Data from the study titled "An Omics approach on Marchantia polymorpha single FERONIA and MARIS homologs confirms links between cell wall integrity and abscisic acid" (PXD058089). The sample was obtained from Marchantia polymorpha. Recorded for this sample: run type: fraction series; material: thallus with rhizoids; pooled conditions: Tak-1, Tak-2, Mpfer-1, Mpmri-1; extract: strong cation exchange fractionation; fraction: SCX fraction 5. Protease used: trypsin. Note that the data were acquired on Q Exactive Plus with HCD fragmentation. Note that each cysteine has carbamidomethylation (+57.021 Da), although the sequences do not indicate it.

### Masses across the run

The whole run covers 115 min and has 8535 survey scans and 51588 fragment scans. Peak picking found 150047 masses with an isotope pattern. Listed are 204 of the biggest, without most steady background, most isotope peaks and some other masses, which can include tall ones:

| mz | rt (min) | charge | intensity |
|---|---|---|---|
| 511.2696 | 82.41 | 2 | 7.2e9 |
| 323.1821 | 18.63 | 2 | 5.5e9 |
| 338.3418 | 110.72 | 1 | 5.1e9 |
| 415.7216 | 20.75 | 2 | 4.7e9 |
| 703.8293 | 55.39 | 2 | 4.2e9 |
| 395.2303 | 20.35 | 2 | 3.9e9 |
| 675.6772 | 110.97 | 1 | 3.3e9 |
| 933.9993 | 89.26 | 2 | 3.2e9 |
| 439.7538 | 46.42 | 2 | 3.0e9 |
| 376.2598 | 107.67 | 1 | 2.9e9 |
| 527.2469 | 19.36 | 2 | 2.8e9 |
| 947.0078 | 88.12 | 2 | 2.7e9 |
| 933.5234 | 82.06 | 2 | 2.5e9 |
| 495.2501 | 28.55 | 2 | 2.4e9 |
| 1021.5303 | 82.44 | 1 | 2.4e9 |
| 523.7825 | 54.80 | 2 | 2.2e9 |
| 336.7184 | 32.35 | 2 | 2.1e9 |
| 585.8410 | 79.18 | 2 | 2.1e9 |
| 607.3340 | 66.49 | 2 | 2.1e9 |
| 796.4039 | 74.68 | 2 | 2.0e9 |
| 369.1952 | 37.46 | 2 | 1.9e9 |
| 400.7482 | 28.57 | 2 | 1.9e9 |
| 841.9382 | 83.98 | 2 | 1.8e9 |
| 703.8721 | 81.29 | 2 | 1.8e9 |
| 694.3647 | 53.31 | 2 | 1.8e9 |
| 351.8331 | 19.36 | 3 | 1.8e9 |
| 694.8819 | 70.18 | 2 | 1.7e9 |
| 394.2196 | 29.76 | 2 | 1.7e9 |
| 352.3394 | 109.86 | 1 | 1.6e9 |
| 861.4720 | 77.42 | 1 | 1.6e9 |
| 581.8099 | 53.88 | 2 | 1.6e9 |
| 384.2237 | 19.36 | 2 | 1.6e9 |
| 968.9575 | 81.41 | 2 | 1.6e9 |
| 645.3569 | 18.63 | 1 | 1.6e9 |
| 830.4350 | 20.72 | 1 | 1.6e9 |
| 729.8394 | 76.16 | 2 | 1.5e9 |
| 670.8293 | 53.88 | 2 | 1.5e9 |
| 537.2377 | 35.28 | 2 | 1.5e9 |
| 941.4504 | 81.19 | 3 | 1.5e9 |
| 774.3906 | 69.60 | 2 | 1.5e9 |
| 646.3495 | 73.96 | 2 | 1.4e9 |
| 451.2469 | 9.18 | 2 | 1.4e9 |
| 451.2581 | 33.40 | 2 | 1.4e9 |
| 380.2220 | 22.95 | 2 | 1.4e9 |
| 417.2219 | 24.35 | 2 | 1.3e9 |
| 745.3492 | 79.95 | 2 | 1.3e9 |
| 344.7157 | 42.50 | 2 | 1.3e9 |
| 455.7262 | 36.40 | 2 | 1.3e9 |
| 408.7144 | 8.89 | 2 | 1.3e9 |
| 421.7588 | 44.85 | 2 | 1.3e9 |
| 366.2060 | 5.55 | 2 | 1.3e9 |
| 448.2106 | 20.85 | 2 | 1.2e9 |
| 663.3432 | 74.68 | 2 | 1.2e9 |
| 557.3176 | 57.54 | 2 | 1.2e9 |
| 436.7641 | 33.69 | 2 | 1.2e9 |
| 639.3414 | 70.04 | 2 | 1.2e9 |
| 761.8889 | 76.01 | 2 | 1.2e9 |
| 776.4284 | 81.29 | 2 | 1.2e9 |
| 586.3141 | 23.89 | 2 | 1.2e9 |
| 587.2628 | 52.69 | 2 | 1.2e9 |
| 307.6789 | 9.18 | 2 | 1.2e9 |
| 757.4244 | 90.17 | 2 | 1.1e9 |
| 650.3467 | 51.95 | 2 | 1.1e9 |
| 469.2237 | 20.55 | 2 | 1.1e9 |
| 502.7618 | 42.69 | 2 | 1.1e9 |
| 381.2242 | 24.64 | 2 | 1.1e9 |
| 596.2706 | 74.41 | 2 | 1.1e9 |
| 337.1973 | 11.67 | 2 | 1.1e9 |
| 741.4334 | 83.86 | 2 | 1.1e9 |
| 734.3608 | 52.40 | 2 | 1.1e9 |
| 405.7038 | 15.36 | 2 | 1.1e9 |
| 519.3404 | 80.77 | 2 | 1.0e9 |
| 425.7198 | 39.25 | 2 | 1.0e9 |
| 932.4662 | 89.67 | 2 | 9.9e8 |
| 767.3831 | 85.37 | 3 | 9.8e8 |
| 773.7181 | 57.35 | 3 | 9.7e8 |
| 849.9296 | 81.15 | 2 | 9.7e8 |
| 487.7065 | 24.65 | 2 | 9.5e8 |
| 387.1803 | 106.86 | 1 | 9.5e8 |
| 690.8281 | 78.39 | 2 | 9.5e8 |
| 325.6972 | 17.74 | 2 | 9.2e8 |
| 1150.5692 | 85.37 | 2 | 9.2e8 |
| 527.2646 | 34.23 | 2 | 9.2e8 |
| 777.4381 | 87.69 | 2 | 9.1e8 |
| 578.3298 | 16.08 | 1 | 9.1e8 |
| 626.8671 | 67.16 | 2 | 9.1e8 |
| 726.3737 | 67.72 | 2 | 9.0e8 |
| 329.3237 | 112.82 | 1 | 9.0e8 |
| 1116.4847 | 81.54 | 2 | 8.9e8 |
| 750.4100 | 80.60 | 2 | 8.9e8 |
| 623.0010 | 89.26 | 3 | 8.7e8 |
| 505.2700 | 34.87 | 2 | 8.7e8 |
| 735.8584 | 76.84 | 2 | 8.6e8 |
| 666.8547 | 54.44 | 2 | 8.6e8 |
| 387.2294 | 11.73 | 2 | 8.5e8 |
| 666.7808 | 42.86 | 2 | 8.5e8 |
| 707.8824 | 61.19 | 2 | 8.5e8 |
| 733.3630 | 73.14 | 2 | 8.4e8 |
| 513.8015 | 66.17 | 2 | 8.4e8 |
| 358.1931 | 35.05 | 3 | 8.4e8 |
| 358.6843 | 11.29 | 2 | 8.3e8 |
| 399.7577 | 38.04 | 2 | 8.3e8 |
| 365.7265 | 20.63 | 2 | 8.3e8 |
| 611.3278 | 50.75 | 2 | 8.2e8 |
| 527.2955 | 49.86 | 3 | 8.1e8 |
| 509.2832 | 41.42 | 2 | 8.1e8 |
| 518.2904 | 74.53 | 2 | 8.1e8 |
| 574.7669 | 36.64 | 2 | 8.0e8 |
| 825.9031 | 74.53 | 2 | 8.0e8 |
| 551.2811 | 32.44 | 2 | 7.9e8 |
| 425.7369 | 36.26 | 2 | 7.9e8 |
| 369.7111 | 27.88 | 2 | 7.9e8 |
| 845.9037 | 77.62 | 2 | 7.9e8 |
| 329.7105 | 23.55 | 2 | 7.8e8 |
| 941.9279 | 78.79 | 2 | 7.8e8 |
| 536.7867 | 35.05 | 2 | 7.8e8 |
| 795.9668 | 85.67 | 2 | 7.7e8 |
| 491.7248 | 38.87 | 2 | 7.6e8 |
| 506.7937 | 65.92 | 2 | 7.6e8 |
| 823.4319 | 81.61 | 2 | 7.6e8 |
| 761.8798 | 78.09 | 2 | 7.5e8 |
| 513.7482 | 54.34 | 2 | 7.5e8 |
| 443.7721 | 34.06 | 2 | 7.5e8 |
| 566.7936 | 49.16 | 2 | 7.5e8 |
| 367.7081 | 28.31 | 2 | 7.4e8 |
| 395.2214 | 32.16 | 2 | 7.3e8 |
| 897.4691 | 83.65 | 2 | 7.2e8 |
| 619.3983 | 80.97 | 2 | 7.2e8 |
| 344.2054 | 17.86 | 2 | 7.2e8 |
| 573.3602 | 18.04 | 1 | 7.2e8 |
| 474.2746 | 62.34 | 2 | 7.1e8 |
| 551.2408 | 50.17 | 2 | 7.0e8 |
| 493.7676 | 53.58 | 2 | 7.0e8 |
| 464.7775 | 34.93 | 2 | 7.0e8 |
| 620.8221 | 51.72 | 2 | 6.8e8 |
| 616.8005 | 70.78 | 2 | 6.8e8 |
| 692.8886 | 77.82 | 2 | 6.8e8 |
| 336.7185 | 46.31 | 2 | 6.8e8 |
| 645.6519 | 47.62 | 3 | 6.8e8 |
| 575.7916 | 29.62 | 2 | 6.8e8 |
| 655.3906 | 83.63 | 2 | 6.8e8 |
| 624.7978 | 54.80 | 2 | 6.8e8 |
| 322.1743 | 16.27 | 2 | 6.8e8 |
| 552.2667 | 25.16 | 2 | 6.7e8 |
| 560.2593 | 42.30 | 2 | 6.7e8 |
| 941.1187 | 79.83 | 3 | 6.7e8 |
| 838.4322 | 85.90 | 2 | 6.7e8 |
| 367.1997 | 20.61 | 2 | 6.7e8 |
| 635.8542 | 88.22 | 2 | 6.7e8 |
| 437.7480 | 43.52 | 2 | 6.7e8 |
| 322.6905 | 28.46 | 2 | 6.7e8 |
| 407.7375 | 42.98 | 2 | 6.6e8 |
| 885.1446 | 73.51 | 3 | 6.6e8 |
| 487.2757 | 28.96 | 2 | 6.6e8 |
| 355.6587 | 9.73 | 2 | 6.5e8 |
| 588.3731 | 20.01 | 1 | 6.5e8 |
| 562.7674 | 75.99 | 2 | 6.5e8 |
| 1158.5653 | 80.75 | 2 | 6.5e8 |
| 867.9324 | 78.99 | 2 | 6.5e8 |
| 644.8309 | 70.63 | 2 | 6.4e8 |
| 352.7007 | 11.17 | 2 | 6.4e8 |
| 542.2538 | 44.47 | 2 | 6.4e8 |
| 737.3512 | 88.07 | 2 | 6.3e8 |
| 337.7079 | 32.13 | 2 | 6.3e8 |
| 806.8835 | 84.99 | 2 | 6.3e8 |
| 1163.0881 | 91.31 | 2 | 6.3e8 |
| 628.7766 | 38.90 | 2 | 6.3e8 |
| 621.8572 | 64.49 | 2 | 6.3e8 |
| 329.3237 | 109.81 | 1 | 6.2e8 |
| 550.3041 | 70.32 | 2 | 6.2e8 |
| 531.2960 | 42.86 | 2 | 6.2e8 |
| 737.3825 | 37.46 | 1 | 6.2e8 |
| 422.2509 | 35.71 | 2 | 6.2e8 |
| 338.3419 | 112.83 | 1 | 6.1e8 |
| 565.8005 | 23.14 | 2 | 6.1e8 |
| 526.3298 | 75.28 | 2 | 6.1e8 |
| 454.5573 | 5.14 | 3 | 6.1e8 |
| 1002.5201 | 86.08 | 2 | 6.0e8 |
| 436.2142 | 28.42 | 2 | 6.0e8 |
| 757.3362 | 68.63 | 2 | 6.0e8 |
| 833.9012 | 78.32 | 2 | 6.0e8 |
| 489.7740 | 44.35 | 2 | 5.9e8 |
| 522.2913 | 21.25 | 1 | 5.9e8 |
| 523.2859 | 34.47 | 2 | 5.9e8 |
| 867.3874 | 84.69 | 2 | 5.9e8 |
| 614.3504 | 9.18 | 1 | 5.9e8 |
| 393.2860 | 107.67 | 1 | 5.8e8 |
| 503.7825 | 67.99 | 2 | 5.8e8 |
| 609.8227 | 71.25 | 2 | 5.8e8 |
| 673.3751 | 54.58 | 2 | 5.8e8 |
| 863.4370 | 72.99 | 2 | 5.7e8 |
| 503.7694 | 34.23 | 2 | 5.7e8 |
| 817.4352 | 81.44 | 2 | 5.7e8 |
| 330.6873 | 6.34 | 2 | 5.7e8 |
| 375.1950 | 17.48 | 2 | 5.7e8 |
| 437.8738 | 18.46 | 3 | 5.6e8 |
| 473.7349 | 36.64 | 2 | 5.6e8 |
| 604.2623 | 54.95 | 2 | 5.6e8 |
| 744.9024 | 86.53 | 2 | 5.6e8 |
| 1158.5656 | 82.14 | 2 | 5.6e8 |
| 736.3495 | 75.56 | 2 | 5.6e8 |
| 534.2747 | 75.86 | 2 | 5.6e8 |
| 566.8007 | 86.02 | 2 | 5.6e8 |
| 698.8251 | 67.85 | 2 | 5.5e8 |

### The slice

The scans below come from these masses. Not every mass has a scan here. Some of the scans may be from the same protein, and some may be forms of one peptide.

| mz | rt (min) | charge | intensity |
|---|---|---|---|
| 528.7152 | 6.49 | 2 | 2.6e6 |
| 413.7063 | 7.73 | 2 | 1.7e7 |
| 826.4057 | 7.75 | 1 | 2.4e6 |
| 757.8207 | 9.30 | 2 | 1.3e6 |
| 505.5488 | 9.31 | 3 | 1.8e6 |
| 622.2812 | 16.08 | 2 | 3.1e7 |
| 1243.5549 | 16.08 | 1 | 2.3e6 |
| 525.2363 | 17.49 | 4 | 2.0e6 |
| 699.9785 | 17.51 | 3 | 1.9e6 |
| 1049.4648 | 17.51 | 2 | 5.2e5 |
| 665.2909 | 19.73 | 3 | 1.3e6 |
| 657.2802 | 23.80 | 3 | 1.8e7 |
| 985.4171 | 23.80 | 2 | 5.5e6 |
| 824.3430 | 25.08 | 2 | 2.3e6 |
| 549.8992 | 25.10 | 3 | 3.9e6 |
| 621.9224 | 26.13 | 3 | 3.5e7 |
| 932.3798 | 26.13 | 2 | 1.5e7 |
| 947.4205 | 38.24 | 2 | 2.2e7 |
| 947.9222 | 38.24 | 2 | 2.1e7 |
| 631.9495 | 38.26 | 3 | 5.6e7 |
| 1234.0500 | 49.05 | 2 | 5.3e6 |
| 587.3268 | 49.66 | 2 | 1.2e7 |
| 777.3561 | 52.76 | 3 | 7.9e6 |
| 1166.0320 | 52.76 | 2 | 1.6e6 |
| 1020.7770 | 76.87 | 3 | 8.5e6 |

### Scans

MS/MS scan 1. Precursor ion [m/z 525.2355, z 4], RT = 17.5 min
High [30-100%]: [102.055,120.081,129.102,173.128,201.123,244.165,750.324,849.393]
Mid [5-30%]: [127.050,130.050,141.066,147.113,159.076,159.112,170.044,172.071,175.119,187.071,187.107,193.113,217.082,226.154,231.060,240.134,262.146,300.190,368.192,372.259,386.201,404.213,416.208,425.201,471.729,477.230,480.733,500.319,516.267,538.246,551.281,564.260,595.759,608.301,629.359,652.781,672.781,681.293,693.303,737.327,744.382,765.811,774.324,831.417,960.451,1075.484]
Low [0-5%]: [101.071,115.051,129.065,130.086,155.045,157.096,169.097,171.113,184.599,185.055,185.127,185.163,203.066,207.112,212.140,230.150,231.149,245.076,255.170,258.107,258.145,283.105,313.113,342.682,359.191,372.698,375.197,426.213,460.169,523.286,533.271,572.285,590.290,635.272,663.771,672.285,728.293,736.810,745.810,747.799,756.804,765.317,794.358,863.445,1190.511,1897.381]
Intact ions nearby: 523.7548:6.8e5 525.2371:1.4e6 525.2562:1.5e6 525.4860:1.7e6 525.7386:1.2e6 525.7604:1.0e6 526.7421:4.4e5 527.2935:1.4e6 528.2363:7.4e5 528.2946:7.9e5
Proposed peptide: KTSSFGEGNDDESDEQKPK
Chance of being right: 0.99
Other candidates: none in contention
Protein: Uncharacterized protein (AXG93_1998s1250, A0A176VPV7)
Annotated peaks: 147.113 y1+ +K, 244.165 y2+ +P, 372.259 y3+ +K, 500.319 y4+ +Q, 629.359 y5+ +E, 744.382 y6+ +D, 372.698 y6++, 831.417 y7+ +S, 416.208 y7++, 960.451 y8+ +E, 480.733 y8++, 1075.484 y9+ +D, 538.246 y9++, 1190.511 y10+ +D, 595.759 y10++, 652.781 y11++ +N, 681.293 y12++ +G, 745.810 y13++ +E, 774.324 y14++ +G, 230.150 b2+ +KT, 404.213 b4+ +SS, 551.281 b5+ +F, 608.301 b6+ +G, 794.358 b8+ +EG, 129.102 y1-H2O+, 130.086 y1-NH3+, 226.154 y2-H2O+, 471.729 y8-H2O++, 672.285 y12-H2O++, 672.781 y12-NH3++, 736.810 y13-H2O++, 765.317 y14-H2O++, 765.811 y14-NH3++, 212.140 b2-H2O+, 386.201 b4-H2O+, 533.271 b5-H2O+, 590.290 b6-H2O+, 523.286 a5+, 460.169 internal SDEQ, 101.071 Q immonium, 102.055 E immonium, 120.081 F immonium

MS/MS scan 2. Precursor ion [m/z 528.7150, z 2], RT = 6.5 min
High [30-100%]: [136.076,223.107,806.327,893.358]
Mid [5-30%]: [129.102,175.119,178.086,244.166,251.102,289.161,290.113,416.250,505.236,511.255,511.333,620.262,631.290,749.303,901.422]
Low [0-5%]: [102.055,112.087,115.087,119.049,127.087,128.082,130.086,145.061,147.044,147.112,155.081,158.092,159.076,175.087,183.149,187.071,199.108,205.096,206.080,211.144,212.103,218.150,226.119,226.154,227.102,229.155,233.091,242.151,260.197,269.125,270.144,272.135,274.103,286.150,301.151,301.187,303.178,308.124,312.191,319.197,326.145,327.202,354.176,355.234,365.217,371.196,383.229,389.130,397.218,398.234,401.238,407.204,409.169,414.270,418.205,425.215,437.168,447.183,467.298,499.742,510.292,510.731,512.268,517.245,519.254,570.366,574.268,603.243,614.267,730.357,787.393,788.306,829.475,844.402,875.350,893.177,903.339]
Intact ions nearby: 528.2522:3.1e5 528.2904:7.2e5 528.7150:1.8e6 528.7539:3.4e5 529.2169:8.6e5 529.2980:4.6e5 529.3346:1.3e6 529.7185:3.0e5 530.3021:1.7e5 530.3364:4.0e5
Proposed peptide: YSGEDSENR
Chance of being right: 0.99
Other candidates: none in contention
Protein: Uncharacterized protein (AXG93_1998s1250, A0A176VPV7)
Annotated peaks: 175.119 y1+ +R, 289.161 y2+ +N, 418.205 y3+ +E, 505.236 y4+ +S, 620.262 y5+ +D, 749.303 y6+ +E, 806.327 y7+ +G, 893.358 y8+ +S, 447.183 y8++, 251.102 b2+ +YS, 308.124 b3+ +G, 437.168 b4+ +E, 158.092 y1-NH3+, 272.135 y2-NH3+, 875.350 y8-H2O+, 233.091 b2-H2O+, 290.113 b3-H2O+, 223.107 a2+, 409.169 a4+, 145.061 internal SG, 159.076 internal GE-CO, 187.071 internal GE, 274.103 internal SGE, 389.130 internal SGED, 102.055 E immonium, 112.087 R-NH3 immonium, 136.076 Y immonium

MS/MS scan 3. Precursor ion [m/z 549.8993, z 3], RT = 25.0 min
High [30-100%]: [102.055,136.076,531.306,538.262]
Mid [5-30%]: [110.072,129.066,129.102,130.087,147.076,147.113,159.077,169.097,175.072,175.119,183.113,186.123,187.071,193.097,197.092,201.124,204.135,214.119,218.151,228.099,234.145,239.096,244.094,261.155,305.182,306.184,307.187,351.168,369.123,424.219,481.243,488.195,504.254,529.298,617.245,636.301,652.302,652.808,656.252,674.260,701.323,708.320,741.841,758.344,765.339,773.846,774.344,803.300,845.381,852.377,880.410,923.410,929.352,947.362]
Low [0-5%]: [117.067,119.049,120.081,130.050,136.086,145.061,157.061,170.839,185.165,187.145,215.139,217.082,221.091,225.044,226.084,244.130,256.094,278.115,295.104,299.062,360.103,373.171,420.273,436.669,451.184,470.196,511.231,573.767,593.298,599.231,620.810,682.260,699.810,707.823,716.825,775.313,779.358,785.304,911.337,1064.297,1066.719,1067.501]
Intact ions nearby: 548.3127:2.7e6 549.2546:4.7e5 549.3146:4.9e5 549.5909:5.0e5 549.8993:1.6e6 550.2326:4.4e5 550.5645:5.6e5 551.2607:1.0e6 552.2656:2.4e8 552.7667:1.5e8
Proposed peptide: KDEDEGESGYGGYGGK
Chance of being right: 0.99
Other candidates: none in contention
Protein: Uncharacterized protein (AXG93_1998s1250, A0A176VPV7)
Annotated peaks: 147.113 y1+ +K, 204.135 y2+ +G, 261.155 y3+ +G, 424.219 y4+ +Y, 481.243 y5+ +G, 538.262 y6+ +G, 701.323 y7+ +Y, 351.168 y7++, 758.344 y8+ +G, 845.381 y9+ +S, 244.130 b2+ +KD, 373.171 b3+ +E, 488.195 b4+ +D, 617.245 b5+ +E, 674.260 b6+ +G, 803.300 b7+ +E, 947.362 b9+ +SG, 129.102 y1-H2O+, 130.087 y1-NH3+, 186.123 y2-H2O+, 470.196 b4-H2O+, 599.231 b5-H2O+, 656.252 b6-H2O+, 785.304 b7-H2O+, 436.669 b8-H2O++, 929.352 b9-H2O+, 775.313 a7+, 117.067 internal SG-CO, 145.061 internal SG, 159.077 internal EG-CO, 187.071 internal EG, 193.097 internal GY-CO, 217.082 internal ES, 221.091 internal GY, 278.115 internal GYG, 360.103 internal DED, 102.055 E immonium, 136.076 Y immonium

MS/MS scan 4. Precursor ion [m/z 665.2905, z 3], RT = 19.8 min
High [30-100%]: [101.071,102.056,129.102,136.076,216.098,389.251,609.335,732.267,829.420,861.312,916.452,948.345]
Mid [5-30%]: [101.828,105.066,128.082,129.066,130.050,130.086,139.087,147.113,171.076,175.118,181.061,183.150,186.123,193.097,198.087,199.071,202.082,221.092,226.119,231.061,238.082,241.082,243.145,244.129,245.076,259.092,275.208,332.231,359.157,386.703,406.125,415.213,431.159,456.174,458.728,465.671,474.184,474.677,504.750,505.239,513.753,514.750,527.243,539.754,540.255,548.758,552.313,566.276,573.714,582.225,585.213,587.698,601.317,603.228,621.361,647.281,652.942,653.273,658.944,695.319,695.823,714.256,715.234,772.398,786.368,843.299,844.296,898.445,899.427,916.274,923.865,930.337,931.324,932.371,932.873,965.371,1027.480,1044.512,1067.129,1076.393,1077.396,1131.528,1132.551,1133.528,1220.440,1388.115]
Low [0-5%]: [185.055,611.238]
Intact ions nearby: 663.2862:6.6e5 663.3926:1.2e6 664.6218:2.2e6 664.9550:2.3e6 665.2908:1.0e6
Proposed peptide: KDDDEEESQSGYGYGGKK at M+2
Chance of being right: 0.99
Other candidates: none in contention
Protein: Uncharacterized protein (AXG93_1998s1250, A0A176VPV7)
Annotated peaks: 147.113 y1+ +K, 275.208 y2+ +K, 332.231 y3+ +G, 389.251 y4+ +G, 552.313 y5+ +Y, 609.335 y6+ +G, 772.398 y7+ +Y, 386.703 y7++, 829.420 y8+ +G, 415.213 y8++, 916.452 y9+ +S, 458.728 y9++, 1044.512 y10+ +Q, 566.276 y11++ +S, 695.319 y13++ +EE, 932.371 y17++, 244.129 b2+ +KD, 359.157 b3+ +D, 474.184 b4+ +D, 603.228 b5+ +E, 732.267 b6+ +E, 861.312 b7+ +E, 431.159 b7++, 948.345 b8+ +S, 474.677 b8++, 1076.393 b9+ +Q, 582.225 b10++ +S, 1220.440 b11+ +G, 129.102 y1-H2O+, 130.086 y1-NH3+, 898.445 y9-H2O+, 899.427 y9-NH3+, 1027.480 y10-NH3+, 513.753 y10-H2O++, 923.865 y17-NH3++, 226.119 b2-H2O+, 171.076 b3-H2O++, 456.174 b4-H2O+, 585.213 b5-H2O+, 714.256 b6-H2O+, 715.234 b6-NH3+, 843.299 b7-H2O+, 930.337 b8-H2O+, 931.324 b8-NH3+, 465.671 b8-H2O++, 573.714 b10-NH3++, 658.944 parent-NH3+++, 186.123 internal GK, 193.097 internal GY-CO, 198.087 internal SQ-H2O, 216.098 internal SQ, 221.092 internal GY, 231.061 internal DD, 241.082 internal EE-H2O, 243.145 internal GGK, 245.076 internal DE, 259.092 internal EE, 101.071 Q immonium, 102.056 E immonium, 136.076 Y immonium, 695.823 y13++ 13C, 844.296 b7-H2O+ 13C, 932.873 y17++ 13C, 1077.396 b9+ 13C

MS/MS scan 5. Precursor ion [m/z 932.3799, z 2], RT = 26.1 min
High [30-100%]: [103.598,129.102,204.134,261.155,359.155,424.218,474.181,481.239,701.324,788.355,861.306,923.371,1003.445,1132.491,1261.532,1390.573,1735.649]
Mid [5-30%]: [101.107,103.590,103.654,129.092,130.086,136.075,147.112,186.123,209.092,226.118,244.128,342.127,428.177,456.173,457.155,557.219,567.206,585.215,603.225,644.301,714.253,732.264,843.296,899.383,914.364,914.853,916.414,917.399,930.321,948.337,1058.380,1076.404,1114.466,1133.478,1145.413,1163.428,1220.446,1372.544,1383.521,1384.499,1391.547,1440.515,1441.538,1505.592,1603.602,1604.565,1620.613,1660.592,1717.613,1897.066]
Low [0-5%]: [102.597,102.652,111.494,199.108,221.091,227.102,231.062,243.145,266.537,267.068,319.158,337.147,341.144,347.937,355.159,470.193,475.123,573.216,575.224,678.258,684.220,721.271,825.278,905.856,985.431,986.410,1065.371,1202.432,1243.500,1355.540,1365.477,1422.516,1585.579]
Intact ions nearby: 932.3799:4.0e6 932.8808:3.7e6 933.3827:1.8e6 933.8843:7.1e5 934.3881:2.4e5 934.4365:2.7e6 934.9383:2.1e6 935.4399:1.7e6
Proposed peptide: KDDDEEESQSGYGYGGK
Chance of being right: 0.99
Other candidates: none in contention
Protein: Uncharacterized protein (AXG93_1998s1250, A0A176VPV7)
Annotated peaks: 147.112 y1+ +K, 204.134 y2+ +G, 261.155 y3+ +G, 424.218 y4+ +Y, 481.239 y5+ +G, 644.301 y6+ +Y, 701.324 y7+ +G, 788.355 y8+ +S, 916.414 y9+ +Q, 1003.445 y10+ +S, 1132.491 y11+ +E, 1261.532 y12+ +E, 1390.573 y13+ +E, 1505.592 y14+ +D, 1620.613 y15+ +D, 1735.649 y16+ +D, 244.128 b2+ +KD, 359.155 b3+ +D, 474.181 b4+ +D, 603.225 b5+ +E, 732.264 b6+ +E, 861.306 b7+ +E, 948.337 b8+ +S, 1076.404 b9+ +Q, 1163.428 b10+ +S, 1220.446 b11+ +G, 1383.521 b12+ +Y, 1603.602 b14+ +GY, 129.102 y1-H2O+, 130.086 y1-NH3+, 186.123 y2-H2O+, 243.145 y3-H2O+, 899.383 y9-NH3+, 985.431 y10-H2O+, 986.410 y10-NH3+, 1114.466 y11-H2O+, 226.118 b2-H2O+, 227.102 b2-NH3+, 341.144 b3-H2O+, 342.127 b3-NH3+, 456.173 b4-H2O+, 457.155 b4-NH3+, 585.215 b5-H2O+, 714.253 b6-H2O+, 843.296 b7-H2O+, 930.321 b8-H2O+, 1058.380 b9-H2O+, 1145.413 b10-H2O+, 573.216 b10-H2O++, 1202.432 b11-H2O+, 1422.516 b13-H2O+, 1585.579 b14-H2O+, 101.107 a1+, 923.371 parent-H2O++, 221.091 internal GY, 231.062 internal DD, 136.075 Y immonium

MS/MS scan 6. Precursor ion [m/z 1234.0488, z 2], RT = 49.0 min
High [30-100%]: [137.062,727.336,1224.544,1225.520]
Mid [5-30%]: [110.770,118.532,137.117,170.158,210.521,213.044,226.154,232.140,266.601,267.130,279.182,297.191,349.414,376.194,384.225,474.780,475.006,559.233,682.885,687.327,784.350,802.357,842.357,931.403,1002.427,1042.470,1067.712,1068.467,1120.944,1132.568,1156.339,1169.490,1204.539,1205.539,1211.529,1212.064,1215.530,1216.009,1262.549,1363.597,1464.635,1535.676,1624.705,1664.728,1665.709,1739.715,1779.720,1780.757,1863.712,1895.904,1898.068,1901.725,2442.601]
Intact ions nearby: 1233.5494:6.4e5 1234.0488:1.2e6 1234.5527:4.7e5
Proposed peptide: KPASSTDDEATTGYSIDSTYGSGR at M+1
Chance of being right: 0.99
Other candidates: none in contention
Protein: Uncharacterized protein (AXG93_1998s1250, A0A176VPV7)
Annotated peaks: 232.140 y2+ +GR, 376.194 y4+ +GS, 727.336 y7+ +STY, 842.357 y8+ +D, 1042.470 y10+ +SI, 1205.539 y11+ +Y, 1262.549 y12+ +G, 1363.597 y13+ +T, 1464.635 y14+ +T, 1535.676 y15+ +A, 1664.728 y16+ +E, 1169.490 y23++, 226.154 b2+ +KP, 297.191 b3+ +A, 384.225 b4+ +S, 687.327 b7+ +STD, 802.357 b8+ +D, 931.403 b9+ +E, 1002.427 b10+ +A, 1204.539 b12+ +TT, 1624.705 b16+, 279.182 b3-H2O+, 784.350 b8-H2O+, 1224.544 parent-H2O++, 559.233 internal PASSTD

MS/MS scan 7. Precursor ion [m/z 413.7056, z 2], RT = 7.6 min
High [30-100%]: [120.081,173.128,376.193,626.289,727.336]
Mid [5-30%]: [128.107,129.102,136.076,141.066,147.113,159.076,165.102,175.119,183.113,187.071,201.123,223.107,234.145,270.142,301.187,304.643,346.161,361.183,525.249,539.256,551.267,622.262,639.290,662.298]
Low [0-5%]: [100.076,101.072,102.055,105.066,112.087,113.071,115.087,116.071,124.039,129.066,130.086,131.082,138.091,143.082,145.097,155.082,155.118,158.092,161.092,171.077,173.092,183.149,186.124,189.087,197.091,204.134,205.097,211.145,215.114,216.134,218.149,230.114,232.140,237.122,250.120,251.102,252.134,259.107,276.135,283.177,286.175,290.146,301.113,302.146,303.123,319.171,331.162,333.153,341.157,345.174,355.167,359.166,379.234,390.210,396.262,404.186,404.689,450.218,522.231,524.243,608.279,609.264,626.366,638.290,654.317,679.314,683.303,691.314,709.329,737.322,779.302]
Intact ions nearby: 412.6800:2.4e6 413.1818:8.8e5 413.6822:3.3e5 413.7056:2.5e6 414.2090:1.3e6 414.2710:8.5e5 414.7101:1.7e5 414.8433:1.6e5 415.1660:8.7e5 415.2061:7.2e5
Proposed peptide: VTSYGSGR
Chance of being right: 0.99
Other candidates: none in contention
Protein: Uncharacterized protein (AXG93_1998s1250, A0A176VPV7)
Annotated peaks: 175.119 y1+ +R, 232.140 y2+ +G, 319.171 y3+ +S, 376.193 y4+ +G, 539.256 y5+ +Y, 626.289 y6+ +S, 727.336 y7+ +T, 201.123 b2+ +VT, 158.092 y1-NH3+, 215.114 y2-NH3+, 302.146 y3-NH3+, 359.166 y4-NH3+, 522.231 y5-NH3+, 608.279 y6-H2O+, 609.264 y6-NH3+, 304.643 y6-H2O++, 709.329 y7-H2O+, 355.167 y7-H2O++, 183.113 b2-H2O+, 270.142 b3-H2O+, 173.128 a2+, 161.092 internal TS-CO, 171.077 internal TS-H2O, 189.087 internal TS, 223.107 internal SY-CO, 251.102 internal SY, 112.087 R-NH3 immonium, 136.076 Y immonium

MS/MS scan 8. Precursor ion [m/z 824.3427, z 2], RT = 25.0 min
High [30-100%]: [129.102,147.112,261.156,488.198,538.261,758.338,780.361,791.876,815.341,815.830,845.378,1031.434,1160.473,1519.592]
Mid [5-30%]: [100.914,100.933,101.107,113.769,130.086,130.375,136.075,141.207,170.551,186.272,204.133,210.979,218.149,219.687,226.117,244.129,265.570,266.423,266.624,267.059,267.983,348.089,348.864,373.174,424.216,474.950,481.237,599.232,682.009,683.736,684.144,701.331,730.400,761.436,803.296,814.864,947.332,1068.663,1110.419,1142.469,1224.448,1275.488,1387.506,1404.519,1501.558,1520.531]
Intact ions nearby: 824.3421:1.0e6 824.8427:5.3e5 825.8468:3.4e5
Same neutral mass as scan 3, at another charge and at about the same time. Shared peaks include scan 3's y2+, y3+, y4+, y5+, y6+, y7+, y8+ and y9+.
Proposed peptide: KDEDEGESGYGGYGGK
Chance of being right: 0.99
Other candidates: none in contention
Protein: Uncharacterized protein (AXG93_1998s1250, A0A176VPV7)
Annotated peaks: 147.112 y1+ +K, 204.133 y2+ +G, 261.156 y3+ +G, 424.216 y4+ +Y, 481.237 y5+ +G, 538.261 y6+ +G, 701.331 y7+ +Y, 758.338 y8+ +G, 845.378 y9+ +S, 1031.434 y11+ +GE, 1160.473 y12+ +E, 1275.488 y13+ +D, 1519.592 y15+ +DE, 244.129 b2+ +KD, 373.174 b3+ +E, 488.198 b4+ +D, 803.296 b7+ +EGE, 1110.419 b10+ +SGY, 1224.448 b12+ +GG, 1387.506 b13+ +Y, 1501.558 b15+ +GG, 129.102 y1-H2O+, 130.086 y1-NH3+, 1142.469 y12-H2O+, 226.117 b2-H2O+, 599.232 b5-H2O+, 101.107 a1+, 815.341 parent-H2O++, 815.830 parent-NH3++, 136.075 Y immonium

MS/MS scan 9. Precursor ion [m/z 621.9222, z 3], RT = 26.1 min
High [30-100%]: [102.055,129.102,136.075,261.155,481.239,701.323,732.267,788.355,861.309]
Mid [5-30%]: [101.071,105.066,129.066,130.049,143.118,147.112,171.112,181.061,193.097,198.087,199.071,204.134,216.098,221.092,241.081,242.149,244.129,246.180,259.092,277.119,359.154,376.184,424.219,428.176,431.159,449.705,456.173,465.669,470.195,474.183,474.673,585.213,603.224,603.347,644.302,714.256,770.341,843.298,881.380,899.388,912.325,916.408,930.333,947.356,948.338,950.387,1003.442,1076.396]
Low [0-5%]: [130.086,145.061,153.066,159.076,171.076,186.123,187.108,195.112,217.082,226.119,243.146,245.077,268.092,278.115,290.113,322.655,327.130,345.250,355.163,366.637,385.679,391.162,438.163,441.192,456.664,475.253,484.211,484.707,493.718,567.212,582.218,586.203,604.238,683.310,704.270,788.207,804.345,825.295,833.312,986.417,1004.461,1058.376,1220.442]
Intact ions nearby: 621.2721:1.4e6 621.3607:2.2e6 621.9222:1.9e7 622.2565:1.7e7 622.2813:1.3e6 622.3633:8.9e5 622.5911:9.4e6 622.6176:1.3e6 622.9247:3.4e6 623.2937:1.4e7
The same neutral mass as scan 5, in a different charge state and at about the same time. The peaks in common include scan 5's y3+, y4+, y5+, y6+, y7+, y8+, y9+ and y10+.
Proposed peptide: KDDDEEESQSGYGYGGK
Chance of being right: 0.99
Other candidates: none in contention
Protein: Uncharacterized protein (AXG93_1998s1250, A0A176VPV7)
Annotated peaks: 147.112 y1+ +K, 204.134 y2+ +G, 261.155 y3+ +G, 424.219 y4+ +Y, 481.239 y5+ +G, 644.302 y6+ +Y, 322.655 y6++, 701.323 y7+ +G, 788.355 y8+ +S, 916.408 y9+ +Q, 1003.442 y10+ +S, 244.129 b2+ +KD, 359.154 b3+ +D, 474.183 b4+ +D, 603.224 b5+ +E, 732.267 b6+ +E, 366.637 b6++, 861.309 b7+ +E, 431.159 b7++, 948.338 b8+ +S, 474.673 b8++, 1076.396 b9+ +Q, 582.218 b10++ +S, 1220.442 b11+ +G, 129.102 y1-H2O+, 130.086 y1-NH3+, 186.123 y2-H2O+, 187.108 y2-NH3+, 243.146 y3-H2O+, 770.341 y8-H2O+, 385.679 y8-H2O++, 899.388 y9-NH3+, 449.705 y9-H2O++, 986.417 y10-NH3+, 493.718 y10-NH3++, 226.119 b2-H2O+, 171.076 b3-H2O++, 456.173 b4-H2O+, 585.213 b5-H2O+, 586.203 b5-NH3+, 714.256 b6-H2O+, 843.298 b7-H2O+, 930.333 b8-H2O+, 465.669 b8-H2O++, 704.270 a6+, 833.312 a7+, 145.061 internal SG, 193.097 internal GY-CO, 198.087 internal SQ-H2O, 199.071 internal ES-H2O, 216.098 internal SQ, 217.082 internal ES, 221.092 internal GY, 241.081 internal EE-H2O, 245.077 internal DE, 259.092 internal EE, 278.115 internal GYG, 101.071 Q immonium, 102.055 E immonium, 136.075 Y immonium

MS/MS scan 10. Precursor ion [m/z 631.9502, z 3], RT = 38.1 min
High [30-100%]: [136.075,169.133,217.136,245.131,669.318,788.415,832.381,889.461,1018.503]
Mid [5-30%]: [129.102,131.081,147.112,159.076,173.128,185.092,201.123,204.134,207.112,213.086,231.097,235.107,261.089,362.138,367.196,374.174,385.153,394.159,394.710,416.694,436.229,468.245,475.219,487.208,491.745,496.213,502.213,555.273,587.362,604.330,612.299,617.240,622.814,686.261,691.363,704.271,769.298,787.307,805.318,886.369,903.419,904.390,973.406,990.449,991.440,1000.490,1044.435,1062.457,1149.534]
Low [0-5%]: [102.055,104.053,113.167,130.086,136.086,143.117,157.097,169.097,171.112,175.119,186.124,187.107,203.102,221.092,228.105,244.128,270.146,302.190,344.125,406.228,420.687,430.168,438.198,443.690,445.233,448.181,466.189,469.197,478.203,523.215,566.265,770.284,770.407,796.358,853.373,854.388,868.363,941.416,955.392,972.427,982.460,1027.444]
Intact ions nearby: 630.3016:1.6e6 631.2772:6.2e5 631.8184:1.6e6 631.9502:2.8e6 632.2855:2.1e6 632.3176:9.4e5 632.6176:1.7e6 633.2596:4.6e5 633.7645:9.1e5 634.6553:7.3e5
Proposed peptide: KDEEDSTVSAYGGSTYGK
Chance of being right: 0.99
Other candidates: none in contention
Protein: Uncharacterized protein (AXG93_1998s1250, A0A176VPV7)
Annotated peaks: 147.112 y1+ +K, 204.134 y2+ +G, 367.196 y3+ +Y, 468.245 y4+ +T, 555.273 y5+ +S, 612.299 y6+ +G, 669.318 y7+ +G, 832.381 y8+ +Y, 416.694 y8++, 903.419 y9+ +A, 990.449 y10+ +S, 244.128 b2+ +KD, 502.213 b4+ +EE, 617.240 b5+ +D, 704.271 b6+ +S, 805.318 b7+ +T, 904.390 b8+ +V, 496.213 b9++ +S, 1062.457 b10+ +A, 129.102 y1-H2O+, 130.086 y1-NH3+, 186.124 y2-H2O+, 187.107 y2-NH3+, 686.261 b6-H2O+, 344.125 b6-NH3++, 787.307 b7-H2O+, 394.159 b7-H2O++, 886.369 b8-H2O+, 443.690 b8-H2O++, 973.406 b9-H2O+, 487.208 b9-H2O++, 523.215 b10-NH3++, 131.081 internal SA-CO, 159.076 internal SA, 173.128 internal TV-CO, 201.123 internal TV, 207.112 internal AY-CO, 221.092 internal YG, 235.107 internal AY, 102.055 E immonium, 136.075 Y immonium
Probable second peptide in the scan: LMETPSPTTSAK/2 at m/z 631.82, with 245.131 b2+, 374.174 b3+, 406.228 y4+, 475.219 b4+, 604.330 y6+, 691.363 y7+, 788.415 y8+, 889.461 y9+, 1018.503 y10+

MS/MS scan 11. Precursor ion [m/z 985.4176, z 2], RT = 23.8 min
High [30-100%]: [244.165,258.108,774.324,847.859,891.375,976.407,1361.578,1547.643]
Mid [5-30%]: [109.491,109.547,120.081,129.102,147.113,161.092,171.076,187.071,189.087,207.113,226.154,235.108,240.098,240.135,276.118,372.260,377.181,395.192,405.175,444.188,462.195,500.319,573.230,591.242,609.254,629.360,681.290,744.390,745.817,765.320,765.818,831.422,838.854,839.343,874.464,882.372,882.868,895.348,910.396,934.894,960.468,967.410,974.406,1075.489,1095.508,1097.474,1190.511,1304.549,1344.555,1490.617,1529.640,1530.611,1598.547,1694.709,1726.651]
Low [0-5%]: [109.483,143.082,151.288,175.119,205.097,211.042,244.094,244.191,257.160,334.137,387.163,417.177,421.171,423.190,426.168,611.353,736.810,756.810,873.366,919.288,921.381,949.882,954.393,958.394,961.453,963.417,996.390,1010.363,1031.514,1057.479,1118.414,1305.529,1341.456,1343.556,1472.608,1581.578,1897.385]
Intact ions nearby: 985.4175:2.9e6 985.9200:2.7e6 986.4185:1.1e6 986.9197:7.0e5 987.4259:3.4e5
Relative to scan 1, this peptide measures about 128.09 Da lighter. Shared peaks include scan 1's y6+, y7+, y8+, y9+, y10+, y12++, y13++ and y14++. Shifted by that mass: scan 1's b4+ to 276.118 (b3+ here), b5+ to 423.190 (b4+ here).
Proposed peptide: TSSFGEGNDDESDEQKPK
Chance of being right: 0.99
Other candidates: none in contention
Protein: Uncharacterized protein (AXG93_1998s1250, A0A176VPV7)
Annotated peaks: 147.113 y1+ +K, 244.165 y2+ +P, 372.260 y3+ +K, 500.319 y4+ +Q, 629.360 y5+ +E, 744.390 y6+ +D, 831.422 y7+ +S, 960.468 y8+ +E, 1075.489 y9+ +D, 1190.511 y10+ +D, 1304.549 y11+ +N, 1361.578 y12+ +G, 681.290 y12++, 1490.617 y13+ +E, 745.817 y13++, 1547.643 y14+ +G, 774.324 y14++, 1694.709 y15+ +F, 847.859 y15++, 891.375 y16++ +S, 934.894 y17++ +S, 189.087 b2+ +TS, 276.118 b3+ +S, 423.190 b4+ +F, 609.254 b6+ +GE, 895.348 b9+ +GND, 1010.363 b10+ +D, 1341.456 b13+ +ESD, 1598.547 b15+ +EQ, 1726.651 b16+ +K, 129.102 y1-H2O+, 226.154 y2-H2O+, 611.353 y5-H2O+, 1057.479 y9-H2O+, 1343.556 y12-H2O+, 1344.555 y12-NH3+, 1472.608 y13-H2O+, 736.810 y13-H2O++, 1529.640 y14-H2O+, 1530.611 y14-NH3+, 765.320 y14-H2O++, 765.818 y14-NH3++, 838.854 y15-H2O++, 839.343 y15-NH3++, 882.372 y16-H2O++, 882.868 y16-NH3++, 171.076 b2-H2O+, 258.108 b3-H2O+, 405.175 b4-H2O+, 462.195 b5-H2O+, 591.242 b6-H2O+, 161.092 a2+, 395.192 a4+, 976.407 parent-H2O++, 187.071 internal GE, 205.097 internal FG, 207.113 internal SF-CO, 235.108 internal SF, 244.094 internal GEG, 257.160 internal QK, 334.137 internal FGE, 421.171 internal SFGE, 120.081 F immonium

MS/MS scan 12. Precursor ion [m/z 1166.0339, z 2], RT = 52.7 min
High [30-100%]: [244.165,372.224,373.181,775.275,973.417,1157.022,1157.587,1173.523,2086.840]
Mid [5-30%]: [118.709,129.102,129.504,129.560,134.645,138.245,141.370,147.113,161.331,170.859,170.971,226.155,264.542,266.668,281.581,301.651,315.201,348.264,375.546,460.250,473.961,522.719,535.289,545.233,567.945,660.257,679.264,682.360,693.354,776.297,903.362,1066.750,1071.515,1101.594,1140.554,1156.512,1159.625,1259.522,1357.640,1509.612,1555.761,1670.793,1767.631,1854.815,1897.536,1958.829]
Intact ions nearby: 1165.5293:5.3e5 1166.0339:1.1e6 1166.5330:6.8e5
Proposed peptide: RTDGDDDVVGTQSYGASAYGAPK at M+1
Chance of being right: 0.99
Other candidates: none in contention
Protein: Uncharacterized protein (AXG93_1998s1250, A0A176VPV7)
Annotated peaks: 147.113 y1+ +K, 244.165 y2+ +P, 315.201 y3+ +A, 372.224 y4+ +G, 535.289 y5+ +Y, 693.354 y7+ +SA, 1071.515 y11+, 1357.640 y14+ +GTQ, 1555.761 y16+ +VV, 1670.793 y17+ +D, 373.181 b3+ +RTD, 545.233 b5+ +GD, 660.257 b6+ +D, 775.275 b7+ +D, 973.417 b9+ +VV, 1958.829 b19+, 129.102 y1-H2O+, 226.155 y2-H2O+, 1156.512 parent-H2O++, 1157.022 parent-NH3++

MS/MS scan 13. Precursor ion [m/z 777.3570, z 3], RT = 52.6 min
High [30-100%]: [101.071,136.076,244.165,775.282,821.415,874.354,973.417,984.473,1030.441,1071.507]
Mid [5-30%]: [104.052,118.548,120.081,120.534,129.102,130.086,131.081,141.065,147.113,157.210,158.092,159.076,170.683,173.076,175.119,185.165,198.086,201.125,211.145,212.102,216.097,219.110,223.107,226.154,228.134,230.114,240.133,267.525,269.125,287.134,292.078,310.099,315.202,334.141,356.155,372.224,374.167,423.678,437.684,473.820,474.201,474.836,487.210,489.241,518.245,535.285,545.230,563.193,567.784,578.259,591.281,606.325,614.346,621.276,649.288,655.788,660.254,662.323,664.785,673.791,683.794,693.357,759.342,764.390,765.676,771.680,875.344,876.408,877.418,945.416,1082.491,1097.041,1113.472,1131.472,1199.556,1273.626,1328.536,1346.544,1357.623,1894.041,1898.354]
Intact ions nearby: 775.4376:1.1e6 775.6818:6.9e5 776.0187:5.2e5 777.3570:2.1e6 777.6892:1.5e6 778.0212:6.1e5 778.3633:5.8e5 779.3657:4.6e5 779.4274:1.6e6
Proposed peptide: RTDGDDDVVGTQSYGASAYGAPK
Chance of being right: 0.99
Other candidates: none in contention
Protein: Uncharacterized protein (AXG93_1998s1250, A0A176VPV7)
Annotated peaks: 147.113 y1+ +K, 244.165 y2+ +P, 315.202 y3+ +A, 372.224 y4+ +G, 535.285 y5+ +Y, 606.325 y6+ +A, 693.357 y7+ +S, 764.390 y8+ +A, 821.415 y9+ +G, 984.473 y10+ +Y, 1071.507 y11+ +S, 1199.556 y12+ +Q, 1357.623 y14+ +GT, 545.230 b5+, 660.254 b6+ +D, 775.282 b7+ +D, 874.354 b8+ +V, 437.684 b8++, 973.417 b9+ +V, 487.210 b9++, 1030.441 b10+ +G, 1131.472 b11+ +T, 673.791 b13++ +QS, 129.102 y1-H2O+, 130.086 y1-NH3+, 226.154 y2-H2O+, 591.281 y12-H2O++, 356.155 b3-NH3+, 1113.472 b11-H2O+, 621.276 b12-H2O++, 664.785 b13-H2O++, 771.680 parent-NH3+++, 131.081 internal GT-CO, 141.065 internal GT-H2O, 159.076 internal GT, 198.086 internal QS-H2O, 212.102 internal TQ-H2O, 216.097 internal QS, 230.114 internal TQ, 269.125 internal GTQ-H2O, 287.134 internal GTQ, 374.167 internal GTQS, 101.071 Q immonium, 136.076 Y immonium

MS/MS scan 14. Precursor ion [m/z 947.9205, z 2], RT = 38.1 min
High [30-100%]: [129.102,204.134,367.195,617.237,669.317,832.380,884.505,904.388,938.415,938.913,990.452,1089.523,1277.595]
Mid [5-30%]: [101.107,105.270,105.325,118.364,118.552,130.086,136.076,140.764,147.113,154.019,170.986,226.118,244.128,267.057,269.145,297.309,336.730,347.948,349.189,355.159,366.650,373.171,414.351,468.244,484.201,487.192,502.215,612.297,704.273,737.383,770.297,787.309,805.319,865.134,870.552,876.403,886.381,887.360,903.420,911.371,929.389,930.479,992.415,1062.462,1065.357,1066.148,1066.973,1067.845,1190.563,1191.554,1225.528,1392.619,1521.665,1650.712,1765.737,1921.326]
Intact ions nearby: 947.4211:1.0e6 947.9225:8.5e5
Proposed peptide: KDEEDSTVSAYGGSTYGK at M+1
Chance of being right: 0.99
Other candidates: none in contention
Protein: Uncharacterized protein (AXG93_1998s1250, A0A176VPV7)
Annotated peaks: 147.113 y1+ +K, 204.134 y2+ +G, 367.195 y3+ +Y, 468.244 y4+ +T, 612.297 y6+ +GS, 669.317 y7+ +G, 832.380 y8+ +Y, 903.420 y9+ +A, 990.452 y10+ +S, 1089.523 y11+ +V, 1190.563 y12+ +T, 1277.595 y13+ +S, 1392.619 y14+ +D, 1521.665 y15+ +E, 1650.712 y16+ +E, 1765.737 y17+ +D, 244.128 b2+ +KD, 373.171 b3+ +E, 502.215 b4+ +E, 617.237 b5+ +D, 704.273 b6+ +S, 805.319 b7+ +T, 904.388 b8+ +V, 1062.462 b10+ +SA, 1225.528 b11+ +Y, 129.102 y1-H2O+, 130.086 y1-NH3+, 349.189 y3-H2O+, 226.118 b2-H2O+, 355.159 b3-H2O+, 484.201 b4-H2O+, 787.309 b7-H2O+, 886.381 b8-H2O+, 887.360 b8-NH3+, 101.107 a1+, 938.415 parent-H2O++, 938.913 parent-NH3++, 136.076 Y immonium

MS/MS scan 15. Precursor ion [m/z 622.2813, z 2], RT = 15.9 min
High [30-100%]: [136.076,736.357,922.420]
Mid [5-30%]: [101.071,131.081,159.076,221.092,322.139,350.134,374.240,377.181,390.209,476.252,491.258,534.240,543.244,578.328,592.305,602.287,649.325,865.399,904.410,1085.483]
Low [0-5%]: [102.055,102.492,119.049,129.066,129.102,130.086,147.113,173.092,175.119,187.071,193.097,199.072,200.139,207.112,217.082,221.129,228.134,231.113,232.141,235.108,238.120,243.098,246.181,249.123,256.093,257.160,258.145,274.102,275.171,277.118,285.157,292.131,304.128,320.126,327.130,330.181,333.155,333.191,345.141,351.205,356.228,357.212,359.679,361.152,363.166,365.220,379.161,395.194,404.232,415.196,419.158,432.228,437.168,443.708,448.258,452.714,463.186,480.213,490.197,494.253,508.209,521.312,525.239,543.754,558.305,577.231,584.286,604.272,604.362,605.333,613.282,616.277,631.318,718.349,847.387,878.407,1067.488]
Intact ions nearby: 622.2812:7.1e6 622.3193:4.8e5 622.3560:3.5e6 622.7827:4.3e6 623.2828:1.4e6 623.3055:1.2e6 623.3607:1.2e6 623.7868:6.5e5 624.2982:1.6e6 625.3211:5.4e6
Proposed peptide: SAYGESGTTGTGR
Chance of being right: 0.99
Other candidates: none in contention
Protein: Uncharacterized protein (AXG93_1998s1250, A0A176VPV7)
Annotated peaks: 175.119 y1+ +R, 232.141 y2+ +G, 333.191 y3+ +T, 390.209 y4+ +G, 491.258 y5+ +T, 592.305 y6+ +T, 649.325 y7+ +G, 736.357 y8+ +S, 865.399 y9+ +E, 922.420 y10+ +G, 1085.483 y11+ +Y, 543.244 y11++, 159.076 b2+ +SA, 322.139 b3+ +Y, 379.161 b4+ +G, 508.209 b5+ +E, 631.318 y7-H2O+, 718.349 y8-H2O+, 359.679 y8-H2O++, 847.387 y9-H2O+, 904.410 y10-H2O+, 452.714 y10-H2O++, 534.240 y11-H2O++, 304.128 b3-H2O+, 361.152 b4-H2O+, 490.197 b5-H2O+, 131.081 a2+, 187.071 internal GE, 193.097 internal YG-CO, 199.072 internal ES-H2O, 207.112 internal AY-CO, 217.082 internal ES, 221.092 internal YG, 235.108 internal AY, 256.093 internal GES-H2O, 274.102 internal GES, 292.131 internal AYG, 350.134 internal YGE, 437.168 internal YGES, 102.055 E immonium, 136.076 Y immonium

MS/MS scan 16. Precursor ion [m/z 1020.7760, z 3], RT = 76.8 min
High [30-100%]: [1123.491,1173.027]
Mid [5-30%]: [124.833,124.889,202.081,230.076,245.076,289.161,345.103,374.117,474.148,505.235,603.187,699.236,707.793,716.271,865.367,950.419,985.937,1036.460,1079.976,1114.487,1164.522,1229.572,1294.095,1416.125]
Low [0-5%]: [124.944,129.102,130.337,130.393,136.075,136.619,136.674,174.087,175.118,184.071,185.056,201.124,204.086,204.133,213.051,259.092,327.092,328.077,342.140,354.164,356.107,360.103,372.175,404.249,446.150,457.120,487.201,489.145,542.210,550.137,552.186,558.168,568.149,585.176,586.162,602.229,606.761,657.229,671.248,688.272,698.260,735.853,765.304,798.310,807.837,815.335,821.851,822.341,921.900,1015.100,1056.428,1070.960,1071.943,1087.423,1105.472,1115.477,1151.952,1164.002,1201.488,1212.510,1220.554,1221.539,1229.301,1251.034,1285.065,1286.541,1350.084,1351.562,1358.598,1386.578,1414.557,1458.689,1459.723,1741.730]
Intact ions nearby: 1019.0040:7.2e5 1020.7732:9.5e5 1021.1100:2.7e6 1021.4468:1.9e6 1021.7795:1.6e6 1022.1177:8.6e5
Against scan 2, this peptide measures about 2003.89 Da heavier. Shared peaks include that scan's y1+, y2+ and y4+.
Proposed peptide: NDDEELVSSTAGLSLDSDRYSGEDSENR
Chance of being right: 0.99
Other candidates: none in contention
Protein: Uncharacterized protein (AXG93_1998s1250, A0A176VPV7)
Annotated peaks: 175.118 y1+ +R, 289.161 y2+ +N, 505.235 y4+ +SE, 1056.428 y9+, 1212.510 y10+ +R, 606.761 y10++, 707.793 y12++ +SD, 765.304 y13++ +D, 821.851 y14++ +L, 865.367 y15++ +S, 921.900 y16++ +L, 950.419 y17++ +G, 985.937 y18++ +A, 1036.460 y19++ +T, 1079.976 y20++ +S, 1123.491 y21++ +S, 1173.027 y22++ +V, 1229.572 y23++ +L, 1294.095 y24++ +E, 1358.598 y25++ +E, 1416.125 y26++ +D, 230.076 b2+ +ND, 345.103 b3+ +D, 474.148 b4+ +E, 603.187 b5+ +E, 716.271 b6+ +L, 815.335 b7+ +V, 1386.578 b26++, 1070.960 y20-H2O++, 1114.487 y21-H2O++, 1164.522 y22-NH3++, 1220.554 y23-H2O++, 1350.084 y25-NH3++, 213.051 b2-NH3+, 327.092 b3-H2O+, 328.077 b3-NH3+, 457.120 b4-NH3+, 585.176 b5-H2O+, 586.162 b5-NH3+, 698.260 b6-H2O+, 699.236 b6-NH3+, 798.310 b7-NH3+, 1201.488 b12-NH3+, 202.081 a2+, 446.150 a4+, 688.272 a6+, 1015.100 parent-NH3+++, 201.124 internal LS, 245.076 internal DE, 259.092 internal EE, 354.164 internal EEL-H2O, 356.107 internal DEE-H2O, 360.103 internal DDE, 372.175 internal EEL, 374.117 internal DEE, 487.201 internal DEEL, 489.145 internal DDEE, 136.075 Y immonium

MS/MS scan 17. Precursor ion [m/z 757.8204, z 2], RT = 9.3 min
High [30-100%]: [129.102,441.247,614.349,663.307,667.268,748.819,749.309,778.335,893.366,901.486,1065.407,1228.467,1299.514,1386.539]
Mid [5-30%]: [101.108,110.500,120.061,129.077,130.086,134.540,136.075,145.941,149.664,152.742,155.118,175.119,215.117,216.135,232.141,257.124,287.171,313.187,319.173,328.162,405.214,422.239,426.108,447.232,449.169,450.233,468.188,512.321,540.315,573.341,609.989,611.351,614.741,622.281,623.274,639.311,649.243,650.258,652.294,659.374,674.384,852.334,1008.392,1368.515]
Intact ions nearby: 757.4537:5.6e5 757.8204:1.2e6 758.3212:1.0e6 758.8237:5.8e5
Proposed peptide: KSAYGDDDSEQSGR
Chance of being right: 0.99
Other candidates: none in contention
Protein: Uncharacterized protein (AXG93_1998s1250, A0A176VPV7)
Annotated peaks: 175.119 y1+ +R, 232.141 y2+ +G, 319.173 y3+ +S, 447.232 y4+ +Q, 663.307 y6+ +SE, 778.335 y7+ +D, 893.366 y8+ +D, 1008.392 y9+ +D, 1065.407 y10+ +G, 1228.467 y11+ +Y, 614.741 y11++, 1299.514 y12+ +A, 650.258 y12++, 1386.539 y13+ +S, 216.135 b2+ +KS, 287.171 b3+ +A, 450.233 b4+ +Y, 622.281 b6+ +GD, 852.334 b8+ +DD, 215.117 y2-NH3+, 1368.515 y13-H2O+, 101.108 a1+, 422.239 a4+, 748.819 parent-H2O++, 749.309 parent-NH3++, 136.075 Y immonium

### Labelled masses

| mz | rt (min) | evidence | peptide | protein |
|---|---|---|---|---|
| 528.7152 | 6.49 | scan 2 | YSGEDSENR | Uncharacterized protein (A0A176VPV7) |
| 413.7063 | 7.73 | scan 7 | VTSYGSGR | Uncharacterized protein (A0A176VPV7) |
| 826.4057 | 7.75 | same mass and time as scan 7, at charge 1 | VTSYGSGR | Uncharacterized protein (A0A176VPV7) |
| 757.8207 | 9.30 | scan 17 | KSAYGDDDSEQSGR | Uncharacterized protein (A0A176VPV7) |
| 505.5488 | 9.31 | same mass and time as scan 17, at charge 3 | KSAYGDDDSEQSGR | Uncharacterized protein (A0A176VPV7) |
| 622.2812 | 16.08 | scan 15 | SAYGESGTTGTGR | Uncharacterized protein (A0A176VPV7) |
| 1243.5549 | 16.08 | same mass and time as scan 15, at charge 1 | SAYGESGTTGTGR | Uncharacterized protein (A0A176VPV7) |
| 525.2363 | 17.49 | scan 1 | KTSSFGEGNDDESDEQKPK | Uncharacterized protein (A0A176VPV7) |
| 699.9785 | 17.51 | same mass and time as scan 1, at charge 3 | KTSSFGEGNDDESDEQKPK | Uncharacterized protein (A0A176VPV7) |
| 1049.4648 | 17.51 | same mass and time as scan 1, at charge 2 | KTSSFGEGNDDESDEQKPK | Uncharacterized protein (A0A176VPV7) |
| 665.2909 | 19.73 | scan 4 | KDDDEEESQSGYGYGGKK at M+2 | Uncharacterized protein (A0A176VPV7) |
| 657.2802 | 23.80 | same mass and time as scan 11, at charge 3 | TSSFGEGNDDESDEQKPK | Uncharacterized protein (A0A176VPV7) |
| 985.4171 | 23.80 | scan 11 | TSSFGEGNDDESDEQKPK | Uncharacterized protein (A0A176VPV7) |
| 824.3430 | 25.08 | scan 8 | KDEDEGESGYGGYGGK | Uncharacterized protein (A0A176VPV7) |
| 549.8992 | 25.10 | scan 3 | KDEDEGESGYGGYGGK | Uncharacterized protein (A0A176VPV7) |
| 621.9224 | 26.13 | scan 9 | KDDDEEESQSGYGYGGK | Uncharacterized protein (A0A176VPV7) |
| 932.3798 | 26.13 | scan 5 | KDDDEEESQSGYGYGGK | Uncharacterized protein (A0A176VPV7) |
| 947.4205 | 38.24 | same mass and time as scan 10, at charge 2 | KDEEDSTVSAYGGSTYGK | Uncharacterized protein (A0A176VPV7) |
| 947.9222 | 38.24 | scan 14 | KDEEDSTVSAYGGSTYGK at M+1 | Uncharacterized protein (A0A176VPV7) |
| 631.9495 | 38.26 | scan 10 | KDEEDSTVSAYGGSTYGK | Uncharacterized protein (A0A176VPV7) |
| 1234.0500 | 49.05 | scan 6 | KPASSTDDEATTGYSIDSTYGSGR at M+1 | Uncharacterized protein (A0A176VPV7) |
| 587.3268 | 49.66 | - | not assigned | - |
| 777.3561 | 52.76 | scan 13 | RTDGDDDVVGTQSYGASAYGAPK | Uncharacterized protein (A0A176VPV7) |
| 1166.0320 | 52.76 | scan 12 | RTDGDDDVVGTQSYGASAYGAPK at M+1 | Uncharacterized protein (A0A176VPV7) |
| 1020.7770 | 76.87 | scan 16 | NDDEELVSSTAGLSLDSDRYSGEDSENR | Uncharacterized protein (A0A176VPV7) |

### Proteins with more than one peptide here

- Scans 1, 2, 3, 4, 5, 6, 7, 8, 9, 10, 11, 12, 13, 14, 15, 16 and 17: 13 peptides of Uncharacterized protein (AXG93_1998s1250, A0A176VPV7). These scans cover residues 27-39, 161-184, 186-252, 254-269, 337-355, 393-406 and 417-444 of its 563 residues.